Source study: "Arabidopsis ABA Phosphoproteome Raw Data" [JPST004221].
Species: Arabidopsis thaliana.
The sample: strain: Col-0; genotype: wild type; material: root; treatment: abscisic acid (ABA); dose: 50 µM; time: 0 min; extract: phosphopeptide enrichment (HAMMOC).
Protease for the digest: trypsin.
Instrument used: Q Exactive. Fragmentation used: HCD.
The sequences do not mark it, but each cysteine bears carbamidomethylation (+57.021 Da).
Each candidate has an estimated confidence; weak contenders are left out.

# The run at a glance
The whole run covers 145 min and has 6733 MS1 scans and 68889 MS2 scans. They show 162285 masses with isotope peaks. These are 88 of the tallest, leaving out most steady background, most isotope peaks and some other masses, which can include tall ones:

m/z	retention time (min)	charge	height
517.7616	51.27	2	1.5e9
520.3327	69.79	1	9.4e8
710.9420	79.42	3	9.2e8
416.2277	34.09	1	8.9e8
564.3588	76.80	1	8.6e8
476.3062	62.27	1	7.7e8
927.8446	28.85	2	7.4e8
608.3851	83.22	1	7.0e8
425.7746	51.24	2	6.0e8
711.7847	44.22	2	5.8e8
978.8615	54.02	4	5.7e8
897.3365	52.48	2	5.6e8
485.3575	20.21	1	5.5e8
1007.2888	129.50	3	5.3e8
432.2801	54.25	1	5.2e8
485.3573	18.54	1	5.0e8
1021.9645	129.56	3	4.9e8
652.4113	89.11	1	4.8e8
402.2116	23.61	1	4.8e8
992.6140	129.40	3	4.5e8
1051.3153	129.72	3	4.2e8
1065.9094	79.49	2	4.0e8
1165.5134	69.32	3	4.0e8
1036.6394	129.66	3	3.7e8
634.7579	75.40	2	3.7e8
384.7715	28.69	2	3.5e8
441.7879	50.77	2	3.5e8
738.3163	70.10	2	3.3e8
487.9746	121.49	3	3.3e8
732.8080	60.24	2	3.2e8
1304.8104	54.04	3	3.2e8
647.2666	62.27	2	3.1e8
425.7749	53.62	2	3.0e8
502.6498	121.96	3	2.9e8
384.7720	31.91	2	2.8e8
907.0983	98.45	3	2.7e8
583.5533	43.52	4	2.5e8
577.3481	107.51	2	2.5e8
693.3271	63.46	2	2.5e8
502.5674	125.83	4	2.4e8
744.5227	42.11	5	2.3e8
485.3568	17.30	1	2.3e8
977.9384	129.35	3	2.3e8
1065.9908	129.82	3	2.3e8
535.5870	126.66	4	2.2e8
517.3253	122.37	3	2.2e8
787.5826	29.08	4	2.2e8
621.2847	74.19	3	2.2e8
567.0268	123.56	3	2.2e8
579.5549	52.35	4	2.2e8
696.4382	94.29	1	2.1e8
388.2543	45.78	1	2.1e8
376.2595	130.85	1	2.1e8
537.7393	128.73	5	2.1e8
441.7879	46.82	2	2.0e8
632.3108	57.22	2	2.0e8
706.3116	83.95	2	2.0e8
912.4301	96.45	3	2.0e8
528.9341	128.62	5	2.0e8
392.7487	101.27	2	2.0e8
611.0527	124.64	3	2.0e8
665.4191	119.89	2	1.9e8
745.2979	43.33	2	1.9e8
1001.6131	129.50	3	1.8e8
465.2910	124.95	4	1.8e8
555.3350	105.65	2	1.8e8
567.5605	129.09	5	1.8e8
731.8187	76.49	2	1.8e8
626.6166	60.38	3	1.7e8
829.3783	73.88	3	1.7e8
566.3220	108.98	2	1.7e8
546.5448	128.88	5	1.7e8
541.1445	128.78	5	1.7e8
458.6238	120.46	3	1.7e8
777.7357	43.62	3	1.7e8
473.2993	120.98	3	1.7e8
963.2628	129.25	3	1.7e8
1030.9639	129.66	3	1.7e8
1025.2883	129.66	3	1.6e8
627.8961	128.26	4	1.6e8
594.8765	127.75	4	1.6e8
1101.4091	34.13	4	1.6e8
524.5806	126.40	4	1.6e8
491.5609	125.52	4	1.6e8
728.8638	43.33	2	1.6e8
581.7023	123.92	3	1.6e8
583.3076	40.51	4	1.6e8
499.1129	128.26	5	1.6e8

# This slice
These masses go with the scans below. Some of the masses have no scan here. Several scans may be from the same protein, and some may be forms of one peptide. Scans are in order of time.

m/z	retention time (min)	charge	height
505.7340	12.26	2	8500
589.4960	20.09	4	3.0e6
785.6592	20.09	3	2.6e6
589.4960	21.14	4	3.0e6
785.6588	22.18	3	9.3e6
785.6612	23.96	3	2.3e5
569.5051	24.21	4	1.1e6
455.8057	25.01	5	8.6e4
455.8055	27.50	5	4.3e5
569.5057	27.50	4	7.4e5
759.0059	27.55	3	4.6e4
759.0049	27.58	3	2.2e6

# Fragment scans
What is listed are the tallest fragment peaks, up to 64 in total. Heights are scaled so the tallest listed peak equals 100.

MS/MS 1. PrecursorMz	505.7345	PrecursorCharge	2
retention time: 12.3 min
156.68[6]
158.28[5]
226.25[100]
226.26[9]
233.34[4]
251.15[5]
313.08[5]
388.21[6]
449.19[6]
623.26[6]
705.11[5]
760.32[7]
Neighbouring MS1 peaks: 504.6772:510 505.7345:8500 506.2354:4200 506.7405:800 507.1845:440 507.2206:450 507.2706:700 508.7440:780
ID: IHHPSS[Phospho]PR
Conf.: 0.35
Lower-ranked matches: IHHPS[Phospho]SPR (0.30)
Explained peaks for the leading candidate:
760.32 → y(6)
623.26 → y(5)
449.19 → y(7)^2+
388.21 → b(3)
251.15 → b(2)

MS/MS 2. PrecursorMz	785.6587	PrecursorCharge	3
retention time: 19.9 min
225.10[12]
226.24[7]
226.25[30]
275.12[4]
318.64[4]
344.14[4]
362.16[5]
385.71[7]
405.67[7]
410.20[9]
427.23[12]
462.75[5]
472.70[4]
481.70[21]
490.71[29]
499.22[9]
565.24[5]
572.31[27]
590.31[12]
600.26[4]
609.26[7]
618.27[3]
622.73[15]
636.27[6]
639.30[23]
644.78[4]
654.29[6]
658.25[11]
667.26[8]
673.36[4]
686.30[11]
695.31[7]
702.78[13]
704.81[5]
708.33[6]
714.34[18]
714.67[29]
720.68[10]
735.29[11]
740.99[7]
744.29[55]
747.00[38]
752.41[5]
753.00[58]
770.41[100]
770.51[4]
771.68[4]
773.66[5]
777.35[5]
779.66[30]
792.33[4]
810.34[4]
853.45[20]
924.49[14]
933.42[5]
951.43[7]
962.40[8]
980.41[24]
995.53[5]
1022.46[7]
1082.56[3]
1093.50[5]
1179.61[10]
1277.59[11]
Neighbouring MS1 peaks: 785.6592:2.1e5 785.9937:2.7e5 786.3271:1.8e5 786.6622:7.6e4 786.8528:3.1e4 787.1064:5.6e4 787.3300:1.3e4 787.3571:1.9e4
ID: HSHHHSSS[Phospho]TPSAAT[Phospho]PTPTAGAR
Conf.: 0.40
Lower-ranked matches: HSHHHSSST[Phospho]PSAAT[Phospho]PTPTAGAR (0.40); HSHHHS[Phospho]SSTPSAAT[Phospho]PTPTAGAR (0.10); HSHHHSS[Phospho]STPSAAT[Phospho]PTPTAGAR (0.05)
Explained peaks for the leading candidate:
770.41 → y(8)
753.00 → precursor-98^3+
744.29 → b(14)-98^2+
779.66 → precursor-18^3+
490.71 → b(9)-98^2+
572.31 → y(6)
980.41 → b(9)-98
639.30 → y(13)^2+
853.45 → y(9)-98
622.73 → b(11)-18^2+
924.49 → y(10)-98
702.78 → b(13)^2+
427.23 → y(9)-98^2+
590.31 → y(13)-98^2+
225.10 → b(2)
1277.59 → y(13)
658.25 → b(12)-18^2+
1179.61 → y(13)-98
499.22 → b(4)
667.26 → b(12)^2+
1022.46 → y(10)
951.43 → y(9)
385.71 → y(8)^2+
405.67 → b(7)^2+
636.27 → b(5)
362.16 → b(3)
933.42 → y(9)-18
752.41 → y(8)-18
995.53 → y(11)-98
1093.50 → y(11)
462.75 → y(10)-98^2+
792.33 → b(7)-18
275.12 → internal HH
810.34 → b(7)
673.36 → y(7)
344.14 → b(3)-18
318.64 → b(5)^2+
1082.56 → y(12)-98
618.27 → b(5)-18

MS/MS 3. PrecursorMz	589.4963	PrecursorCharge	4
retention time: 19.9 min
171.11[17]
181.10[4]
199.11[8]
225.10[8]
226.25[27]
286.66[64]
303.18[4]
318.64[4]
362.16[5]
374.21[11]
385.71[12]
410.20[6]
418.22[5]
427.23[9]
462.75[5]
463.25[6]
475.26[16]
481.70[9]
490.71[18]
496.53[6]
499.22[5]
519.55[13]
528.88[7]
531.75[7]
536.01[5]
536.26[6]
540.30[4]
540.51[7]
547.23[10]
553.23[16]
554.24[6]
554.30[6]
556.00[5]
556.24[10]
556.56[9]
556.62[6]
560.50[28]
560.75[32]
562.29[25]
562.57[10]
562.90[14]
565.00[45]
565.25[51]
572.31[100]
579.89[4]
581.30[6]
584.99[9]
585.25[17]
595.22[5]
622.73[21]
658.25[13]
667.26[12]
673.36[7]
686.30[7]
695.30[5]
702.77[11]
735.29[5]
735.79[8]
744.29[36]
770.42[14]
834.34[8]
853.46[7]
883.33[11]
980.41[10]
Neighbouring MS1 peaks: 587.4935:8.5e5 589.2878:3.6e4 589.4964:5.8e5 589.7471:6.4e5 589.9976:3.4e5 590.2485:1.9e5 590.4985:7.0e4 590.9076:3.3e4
ID: HSHHHSSST[Phospho]PSAAT[Phospho]PTPTAGAR
Conf.: 0.30
Lower-ranked matches: HSHHHSSS[Phospho]TPSAAT[Phospho]PTPTAGAR (0.20); HSHHHS[Phospho]SSTPSAAT[Phospho]PTPTAGAR (0.20); HSHHHSS[Phospho]STPSAAT[Phospho]PTPTAGAR (0.15)
Explained peaks for the leading candidate:
572.31 → y(6)
286.66 → y(6)^2+
565.25 → precursor-98^4+ 13C
565.00 → precursor-98^4+
744.29 → b(14)-98^2+
622.73 → b(11)-18^2+
490.71 → b(9)-98^2+
171.11 → internal PT-28
585.25 → precursor-17^4+
475.26 → y(5)
770.42 → y(8)
658.25 → b(12)-18^2+
667.26 → b(12)^2+
385.71 → y(8)^2+
374.21 → y(4)
883.33 → b(16)-18^2+
702.77 → b(13)^2+
980.41 → b(9)-98
584.99 → precursor-18^4+
427.23 → y(9)-98^2+
225.10 → b(2)
199.11 → internal PT
673.36 → y(7)
853.46 → y(9)-98
554.30 → y(6)-18
463.25 → y(10)-98^2+ 13C
362.16 → b(3)
499.22 → b(4)
462.75 → y(10)-98^2+
595.22 → b(16)^3+
181.10 → internal PT-18
318.64 → b(5)^2+
303.18 → y(3)

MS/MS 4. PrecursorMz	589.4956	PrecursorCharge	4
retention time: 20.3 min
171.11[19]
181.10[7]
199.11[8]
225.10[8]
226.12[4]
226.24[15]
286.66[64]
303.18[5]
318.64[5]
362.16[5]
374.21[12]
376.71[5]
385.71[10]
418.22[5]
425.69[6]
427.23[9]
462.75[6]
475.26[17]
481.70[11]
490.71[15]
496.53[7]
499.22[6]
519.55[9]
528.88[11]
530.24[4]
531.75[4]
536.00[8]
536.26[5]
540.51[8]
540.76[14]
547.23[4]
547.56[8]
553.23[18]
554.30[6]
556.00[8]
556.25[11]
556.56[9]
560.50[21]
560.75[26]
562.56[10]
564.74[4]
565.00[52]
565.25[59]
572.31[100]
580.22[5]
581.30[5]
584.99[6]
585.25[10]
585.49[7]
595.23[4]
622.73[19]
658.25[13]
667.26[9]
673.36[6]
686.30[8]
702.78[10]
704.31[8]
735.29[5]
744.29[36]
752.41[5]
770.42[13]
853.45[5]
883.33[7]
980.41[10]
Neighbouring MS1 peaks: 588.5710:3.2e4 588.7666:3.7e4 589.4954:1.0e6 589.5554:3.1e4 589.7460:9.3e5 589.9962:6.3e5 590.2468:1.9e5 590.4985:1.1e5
ID: HSHHHSSST[Phospho]PSAAT[Phospho]PTPTAGAR
Conf.: 0.30
Lower-ranked matches: HSHHHSSS[Phospho]TPSAAT[Phospho]PTPTAGAR (0.20); HSHHHS[Phospho]SSTPSAAT[Phospho]PTPTAGAR (0.20); HSHHHSS[Phospho]STPSAAT[Phospho]PTPTAGAR (0.20)
Explained peaks for the leading candidate:
572.31 → y(6)
286.66 → y(6)^2+
565.25 → precursor-98^4+ 13C
565.00 → precursor-98^4+
744.29 → b(14)-98^2+
622.73 → b(11)-18^2+
171.11 → internal PT-28
475.26 → y(5)
490.71 → b(9)-98^2+
770.42 → y(8)
658.25 → b(12)-18^2+
374.21 → y(4)
585.25 → precursor-17^4+
385.71 → y(8)^2+
702.78 → b(13)^2+
980.41 → b(9)-98
667.26 → b(12)^2+
427.23 → y(9)-98^2+
199.11 → internal PT
225.10 → b(2)
181.10 → internal PT-18
883.33 → b(16)-18^2+
585.49 → precursor-17^4+ 13C
499.22 → b(4)
584.99 → precursor-18^4+
462.75 → y(10)-98^2+
554.30 → y(6)-18
673.36 → y(7)
376.71 → y(8)-18^2+
362.16 → b(3)
318.64 → b(5)^2+
853.45 → y(9)-98
752.41 → y(8)-18
303.18 → y(3)
595.23 → b(16)^3+

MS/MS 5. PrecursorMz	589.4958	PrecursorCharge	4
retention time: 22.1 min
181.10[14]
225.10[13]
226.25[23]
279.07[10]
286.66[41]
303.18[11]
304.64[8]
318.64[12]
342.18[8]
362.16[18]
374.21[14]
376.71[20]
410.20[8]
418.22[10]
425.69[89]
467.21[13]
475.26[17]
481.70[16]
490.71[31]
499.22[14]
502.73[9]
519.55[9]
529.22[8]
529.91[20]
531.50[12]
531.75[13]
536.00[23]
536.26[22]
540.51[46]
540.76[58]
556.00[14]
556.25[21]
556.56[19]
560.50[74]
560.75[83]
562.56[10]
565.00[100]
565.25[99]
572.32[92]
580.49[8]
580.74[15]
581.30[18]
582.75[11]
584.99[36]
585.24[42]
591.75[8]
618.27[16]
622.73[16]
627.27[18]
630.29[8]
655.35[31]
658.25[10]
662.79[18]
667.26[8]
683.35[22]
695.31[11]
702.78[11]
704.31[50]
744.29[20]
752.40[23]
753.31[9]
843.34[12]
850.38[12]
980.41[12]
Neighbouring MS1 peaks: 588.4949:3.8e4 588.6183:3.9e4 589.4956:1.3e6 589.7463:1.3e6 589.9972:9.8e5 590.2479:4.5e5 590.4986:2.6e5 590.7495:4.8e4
ID: HSHHHSSSTPSAAT[Phospho]PT[Phospho]PTAGAR
Conf.: 0.75
Lower-ranked matches: HSHHHSSST[Phospho]PSAATPT[Phospho]PTAGAR (0.05); HSHHHS[Phospho]SSTPSAATPT[Phospho]PTAGAR (0.05); HSHHHSSS[Phospho]TPSAATPT[Phospho]PTAGAR (0.05)
Explained peaks for the leading candidate:
565.00 → precursor-98^4+
565.25 → precursor-98^4+ 13C
572.32 → y(6)
425.69 → y(8)^2+
704.31 → b(14)-98^2+
585.24 → precursor-17^4+
286.66 → y(6)^2+
584.99 → precursor-18^4+
655.35 → y(7)-98
490.71 → b(9)-18^2+
752.40 → y(8)-98
744.29 → b(14)-18^2+
376.71 → y(8)-98^2+
362.16 → b(3)
627.27 → b(12)^2+
662.79 → b(13)^2+
475.26 → y(5)
618.27 → b(5)-18
374.21 → y(4)
499.22 → b(4)
467.21 → y(9)-98^2+
225.10 → b(2)
318.64 → b(5)^2+
850.38 → y(8)
980.41 → b(9)-18
843.34 → b(16)-98^2+
582.75 → b(11)-18^2+
303.18 → y(3)
279.07 → internal T[Phospho]P
502.73 → y(10)-98^2+
630.29 → y(13)-98^2+
591.75 → b(11)^2+

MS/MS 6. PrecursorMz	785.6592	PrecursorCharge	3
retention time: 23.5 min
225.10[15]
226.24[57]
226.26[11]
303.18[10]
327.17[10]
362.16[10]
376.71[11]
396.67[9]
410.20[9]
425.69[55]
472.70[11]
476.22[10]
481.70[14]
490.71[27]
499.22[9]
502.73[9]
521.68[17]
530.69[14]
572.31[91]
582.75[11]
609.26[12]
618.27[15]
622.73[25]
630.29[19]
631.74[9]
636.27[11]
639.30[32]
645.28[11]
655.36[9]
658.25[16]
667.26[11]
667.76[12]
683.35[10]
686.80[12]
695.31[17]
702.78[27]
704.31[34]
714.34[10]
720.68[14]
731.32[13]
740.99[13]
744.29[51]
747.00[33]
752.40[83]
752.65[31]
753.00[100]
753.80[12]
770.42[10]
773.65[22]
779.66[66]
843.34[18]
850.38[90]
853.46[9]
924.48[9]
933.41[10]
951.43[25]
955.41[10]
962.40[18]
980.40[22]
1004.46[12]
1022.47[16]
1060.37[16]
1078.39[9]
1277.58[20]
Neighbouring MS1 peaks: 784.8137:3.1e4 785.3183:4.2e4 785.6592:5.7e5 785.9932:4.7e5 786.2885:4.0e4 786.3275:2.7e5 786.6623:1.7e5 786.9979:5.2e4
ID: HSHHHS[Phospho]SSTPSAATPT[Phospho]PTAGAR
Conf.: 0.55
Lower-ranked matches: HSHHHSS[Phospho]STPSAATPT[Phospho]PTAGAR (0.40)
Explained peaks for the leading candidate:
753.00 → precursor-98^3+
572.31 → y(6)
850.38 → y(8)
752.40 → y(8)-98
779.66 → precursor-18^3+
425.69 → y(8)^2+
744.29 → b(14)-18^2+
704.31 → b(14)-98^2+
639.30 → y(13)^2+
490.71 → b(9)-98^2+
702.78 → b(13)^2+
622.73 → b(11)-18^2+
951.43 → y(9)
980.40 → b(9)-98
1277.58 → y(13)
630.29 → y(13)-18^2+
843.34 → b(16)-98^2+
1060.37 → b(9)-18
658.25 → b(12)-18^2+
1022.47 → y(10)
618.27 → b(5)-18
225.10 → b(2)
530.69 → b(9)-18^2+
667.76 → b(12)^2+ 13C
1004.46 → y(10)-18
582.75 → b(11)-98^2+
376.71 → y(8)-98^2+
667.26 → b(12)^2+
636.27 → b(5)
303.18 → y(3)
327.17 → internal PSAA
933.41 → y(9)-18
476.22 → y(9)^2+
362.16 → b(3)
499.22 → b(4)
502.73 → y(10)-18^2+
655.36 → y(7)-98
1078.39 → b(9)
924.48 → y(10)-98
631.74 → b(11)^2+
396.67 → b(7)-98^2+
853.46 → y(9)-98

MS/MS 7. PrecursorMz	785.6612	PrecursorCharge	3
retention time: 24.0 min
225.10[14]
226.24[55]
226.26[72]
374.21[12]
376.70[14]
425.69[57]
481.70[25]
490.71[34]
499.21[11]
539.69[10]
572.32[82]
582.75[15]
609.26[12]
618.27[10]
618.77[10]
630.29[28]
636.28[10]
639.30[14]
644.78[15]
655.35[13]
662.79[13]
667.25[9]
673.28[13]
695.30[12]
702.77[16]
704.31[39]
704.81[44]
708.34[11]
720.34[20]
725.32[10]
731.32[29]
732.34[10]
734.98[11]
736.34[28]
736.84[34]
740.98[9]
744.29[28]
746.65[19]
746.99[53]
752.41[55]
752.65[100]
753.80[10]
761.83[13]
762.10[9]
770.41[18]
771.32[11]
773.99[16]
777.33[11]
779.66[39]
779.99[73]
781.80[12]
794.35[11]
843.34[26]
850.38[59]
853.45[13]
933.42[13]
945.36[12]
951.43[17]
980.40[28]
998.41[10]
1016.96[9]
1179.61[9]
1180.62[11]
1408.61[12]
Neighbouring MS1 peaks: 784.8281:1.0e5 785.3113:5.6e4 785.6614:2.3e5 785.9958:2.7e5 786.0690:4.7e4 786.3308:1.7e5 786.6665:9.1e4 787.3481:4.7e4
ID: HSHHHS[Phospho]SSTPSAATPT[Phospho]PTAGAR
Conf.: 0.45
Lower-ranked matches: HSHHHSS[Phospho]STPSAATPT[Phospho]PTAGAR (0.25); HSHHHSSST[Phospho]PSAATPT[Phospho]PTAGAR (0.15); HSHHHSSS[Phospho]TPSAATPT[Phospho]PTAGAR (0.15)
Explained peaks for the leading candidate:
572.32 → y(6)
779.99 → precursor-17^3+
850.38 → y(8)
425.69 → y(8)^2+
752.41 → y(8)-98
704.81 → b(14)-98^2+ 13C
779.66 → precursor-18^3+
704.31 → b(14)-98^2+
490.71 → b(9)-98^2+
744.29 → b(14)-18^2+
980.40 → b(9)-98
630.29 → y(13)-18^2+
843.34 → b(16)-98^2+
951.43 → y(9)
702.77 → b(13)^2+
582.75 → b(11)-98^2+
639.30 → y(13)^2+
376.70 → y(8)-98^2+
225.10 → b(2)
853.45 → y(9)-98
933.42 → y(9)-18
655.35 → y(7)-98
374.21 → y(4)
499.21 → b(4)
1180.62 → y(13)-98 13C
636.28 → b(5)
618.27 → b(5)-18
539.69 → b(9)^2+
1179.61 → y(13)-98
1016.96 → y(20)-98^2+
667.25 → b(12)^2+

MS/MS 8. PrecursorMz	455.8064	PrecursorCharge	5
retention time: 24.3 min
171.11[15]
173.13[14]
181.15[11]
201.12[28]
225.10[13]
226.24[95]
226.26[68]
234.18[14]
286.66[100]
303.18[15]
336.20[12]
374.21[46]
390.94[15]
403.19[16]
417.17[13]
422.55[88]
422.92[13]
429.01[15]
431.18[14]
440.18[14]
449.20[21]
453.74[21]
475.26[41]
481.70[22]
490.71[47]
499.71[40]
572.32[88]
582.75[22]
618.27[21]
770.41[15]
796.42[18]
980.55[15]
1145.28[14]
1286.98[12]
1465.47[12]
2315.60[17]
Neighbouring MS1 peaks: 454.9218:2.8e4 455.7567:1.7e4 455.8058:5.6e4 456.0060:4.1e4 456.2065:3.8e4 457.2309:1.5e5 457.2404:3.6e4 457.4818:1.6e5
ID: HSHHHS[Phospho]SSTPSAATPTPTAGAR
Conf.: 0.35
Lower-ranked matches: HSHHHSS[Phospho]STPSAATPTPTAGAR (0.20); HSHHHSSS[Phospho]TPSAATPTPTAGAR (0.20); HSHHHSSST[Phospho]PSAATPTPTAGAR (0.05)
Explained peaks for the leading candidate:
286.66 → y(6)^2+
572.32 → y(6)
490.71 → b(9)-98^2+
374.21 → y(4)
475.26 → y(5)
582.75 → b(11)-98^2+
618.27 → b(5)-18
303.18 → y(3)
770.41 → y(8)
440.18 → b(8)-98^2+
225.10 → b(2)

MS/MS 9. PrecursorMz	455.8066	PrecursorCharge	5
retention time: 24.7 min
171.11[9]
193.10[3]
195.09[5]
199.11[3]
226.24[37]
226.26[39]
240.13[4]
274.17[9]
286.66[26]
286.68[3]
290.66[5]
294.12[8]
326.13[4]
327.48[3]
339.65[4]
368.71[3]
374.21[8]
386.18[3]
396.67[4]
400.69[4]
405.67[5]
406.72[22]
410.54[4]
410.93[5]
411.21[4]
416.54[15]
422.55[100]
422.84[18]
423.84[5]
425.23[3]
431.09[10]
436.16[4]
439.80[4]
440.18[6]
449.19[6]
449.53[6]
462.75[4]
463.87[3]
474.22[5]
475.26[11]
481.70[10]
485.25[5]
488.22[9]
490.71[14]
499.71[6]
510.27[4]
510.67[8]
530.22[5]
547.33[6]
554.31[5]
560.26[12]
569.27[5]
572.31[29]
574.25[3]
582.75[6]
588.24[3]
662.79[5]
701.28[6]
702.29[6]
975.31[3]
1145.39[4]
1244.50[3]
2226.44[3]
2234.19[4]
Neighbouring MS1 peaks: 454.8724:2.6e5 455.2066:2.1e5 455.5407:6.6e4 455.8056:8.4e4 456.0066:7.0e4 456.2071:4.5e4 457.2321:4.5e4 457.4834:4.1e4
ID: HSHHHSSSTPSAAT[Phospho]PTPTAGAR
Conf.: 0.45
Lower-ranked matches: HSHHHSSSTPSAATPT[Phospho]PTAGAR (0.10); HSHHHSSST[Phospho]PSAATPTPTAGAR (0.05); HSHHHS[Phospho]SSTPSAATPTPTAGAR (0.05)
Explained peaks for the leading candidate:
572.31 → y(6)
286.66 → y(6)^2+
490.71 → b(9)-18^2+
475.26 → y(5)
374.21 → y(4)
440.18 → b(8)-18^2+
449.19 → b(8)^2+
499.71 → b(9)^2+
582.75 → b(11)-18^2+
554.31 → y(6)-18
405.67 → b(7)^2+
662.79 → b(13)^2+
462.75 → y(10)-98^2+
396.67 → b(7)-18^2+

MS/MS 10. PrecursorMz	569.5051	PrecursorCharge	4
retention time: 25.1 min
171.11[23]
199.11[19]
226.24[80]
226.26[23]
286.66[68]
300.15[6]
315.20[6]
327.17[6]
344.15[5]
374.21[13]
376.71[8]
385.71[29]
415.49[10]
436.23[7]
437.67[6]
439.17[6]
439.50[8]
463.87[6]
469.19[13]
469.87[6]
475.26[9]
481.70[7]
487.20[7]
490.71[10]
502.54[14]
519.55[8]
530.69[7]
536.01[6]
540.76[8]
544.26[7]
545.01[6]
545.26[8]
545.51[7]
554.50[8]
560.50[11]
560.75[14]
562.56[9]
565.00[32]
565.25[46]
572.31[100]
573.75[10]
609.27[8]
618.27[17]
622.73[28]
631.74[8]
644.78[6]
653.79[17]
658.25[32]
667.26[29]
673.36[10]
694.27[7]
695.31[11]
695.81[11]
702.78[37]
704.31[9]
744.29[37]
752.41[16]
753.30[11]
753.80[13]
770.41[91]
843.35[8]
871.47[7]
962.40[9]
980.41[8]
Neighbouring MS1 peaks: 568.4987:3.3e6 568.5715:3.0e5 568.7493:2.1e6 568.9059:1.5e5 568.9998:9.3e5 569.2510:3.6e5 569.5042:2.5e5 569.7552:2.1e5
ID: HSHHHS[Phospho]SSTPSAATPTPTAGAR
Conf.: 0.30
Lower-ranked matches: HSHHHSS[Phospho]STPSAATPTPTAGAR (0.20); HSHHHSSST[Phospho]PSAATPTPTAGAR (0.15); HSHHHSSS[Phospho]TPSAATPTPTAGAR (0.15)
Explained peaks for the leading candidate:
572.31 → y(6)
770.41 → y(8)
286.66 → y(6)^2+
565.25 → precursor-17^4+
702.78 → b(13)^2+
744.29 → b(14)-18^2+
658.25 → b(12)-18^2+
565.00 → precursor-18^4+
667.26 → b(12)^2+
385.71 → y(8)^2+
622.73 → b(11)-18^2+
171.11 → internal TP-28
199.11 → internal TP
653.79 → b(13)-98^2+
618.27 → b(5)-18
752.41 → y(8)-18
502.54 → b(14)^3+
374.21 → y(4)
753.80 → b(14)^2+ 13C
753.30 → b(14)^2+
673.36 → y(7)
490.71 → b(9)-98^2+
704.31 → b(14)-98^2+
475.26 → y(5)
980.41 → b(9)-98
376.71 → y(8)-18^2+
843.35 → b(16)-18^2+
631.74 → b(11)^2+
545.26 → precursor-98^4+ 13C
530.69 → b(9)-18^2+
545.51 → precursor-98^4+ 13C2
436.23 → y(9)^2+
871.47 → y(9)
327.17 → internal PSAA
300.15 → internal TPT
545.01 → precursor-98^4+
344.15 → b(3)-18

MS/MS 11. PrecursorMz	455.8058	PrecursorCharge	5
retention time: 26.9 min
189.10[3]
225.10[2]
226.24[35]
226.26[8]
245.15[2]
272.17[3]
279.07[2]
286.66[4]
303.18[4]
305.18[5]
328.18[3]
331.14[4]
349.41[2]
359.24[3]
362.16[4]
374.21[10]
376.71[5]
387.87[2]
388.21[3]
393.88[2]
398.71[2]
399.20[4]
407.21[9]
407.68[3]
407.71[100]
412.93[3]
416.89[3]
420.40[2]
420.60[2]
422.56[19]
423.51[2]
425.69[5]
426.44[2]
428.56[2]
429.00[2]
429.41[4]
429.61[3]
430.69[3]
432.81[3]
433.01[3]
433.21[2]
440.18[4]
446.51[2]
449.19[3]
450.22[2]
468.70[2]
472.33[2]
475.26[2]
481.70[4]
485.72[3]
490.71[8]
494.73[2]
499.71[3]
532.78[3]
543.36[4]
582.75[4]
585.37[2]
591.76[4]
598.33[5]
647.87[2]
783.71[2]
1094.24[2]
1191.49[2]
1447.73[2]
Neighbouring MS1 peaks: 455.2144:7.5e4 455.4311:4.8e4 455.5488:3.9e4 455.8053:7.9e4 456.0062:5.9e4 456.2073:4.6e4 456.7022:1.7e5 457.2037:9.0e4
ID: HSHHHSSSTPSAATPT[Phospho]PTAGAR
Conf.: 0.98
Lower-ranked matches: none
Explained peaks:
374.21 → y(4)
490.71 → b(9)-18^2+
425.69 → y(8)^2+
376.71 → y(8)-98^2+
362.16 → b(3)
303.18 → y(3)
440.18 → b(8)-18^2+
582.75 → b(11)-18^2+
591.76 → b(11)^2+
286.66 → y(6)^2+
499.71 → b(9)^2+
449.19 → b(8)^2+
328.18 → y(7)-98^2+
475.26 → y(5)
225.10 → b(2)

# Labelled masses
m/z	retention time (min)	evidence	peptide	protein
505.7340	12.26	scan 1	IHHPSS[Phospho]PR (only a guess)	PHOS34, if the peptide is right
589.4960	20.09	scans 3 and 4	HSHHHSSST[Phospho]PSAAT[Phospho]PTPTAGAR (site uncertain)	PHOS34
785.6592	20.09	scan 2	HSHHHSSS[Phospho]TPSAAT[Phospho]PTPTAGAR (site uncertain)	PHOS34
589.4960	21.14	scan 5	HSHHHSSSTPSAAT[Phospho]PT[Phospho]PTAGAR (site uncertain)	PHOS34
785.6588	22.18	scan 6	HSHHHS[Phospho]SSTPSAATPT[Phospho]PTAGAR (site uncertain)	PHOS34
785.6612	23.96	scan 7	HSHHHS[Phospho]SSTPSAATPT[Phospho]PTAGAR (site uncertain)	PHOS34
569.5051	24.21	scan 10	HSHHHS[Phospho]SSTPSAATPTPTAGAR (only a guess)	PHOS34, if the peptide is right
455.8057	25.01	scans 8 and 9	HSHHHSSSTPSAAT[Phospho]PTPTAGAR (only a guess)	PHOS34, if the peptide is right
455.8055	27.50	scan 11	HSHHHSSSTPSAATPT[Phospho]PTAGAR	PHOS34
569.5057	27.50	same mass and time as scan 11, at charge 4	HSHHHSSSTPSAATPT[Phospho]PTAGAR	PHOS34
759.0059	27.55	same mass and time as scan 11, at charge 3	HSHHHSSSTPSAATPT[Phospho]PTAGAR	PHOS34
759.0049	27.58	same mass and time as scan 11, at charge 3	HSHHHSSSTPSAATPT[Phospho]PTAGAR	PHOS34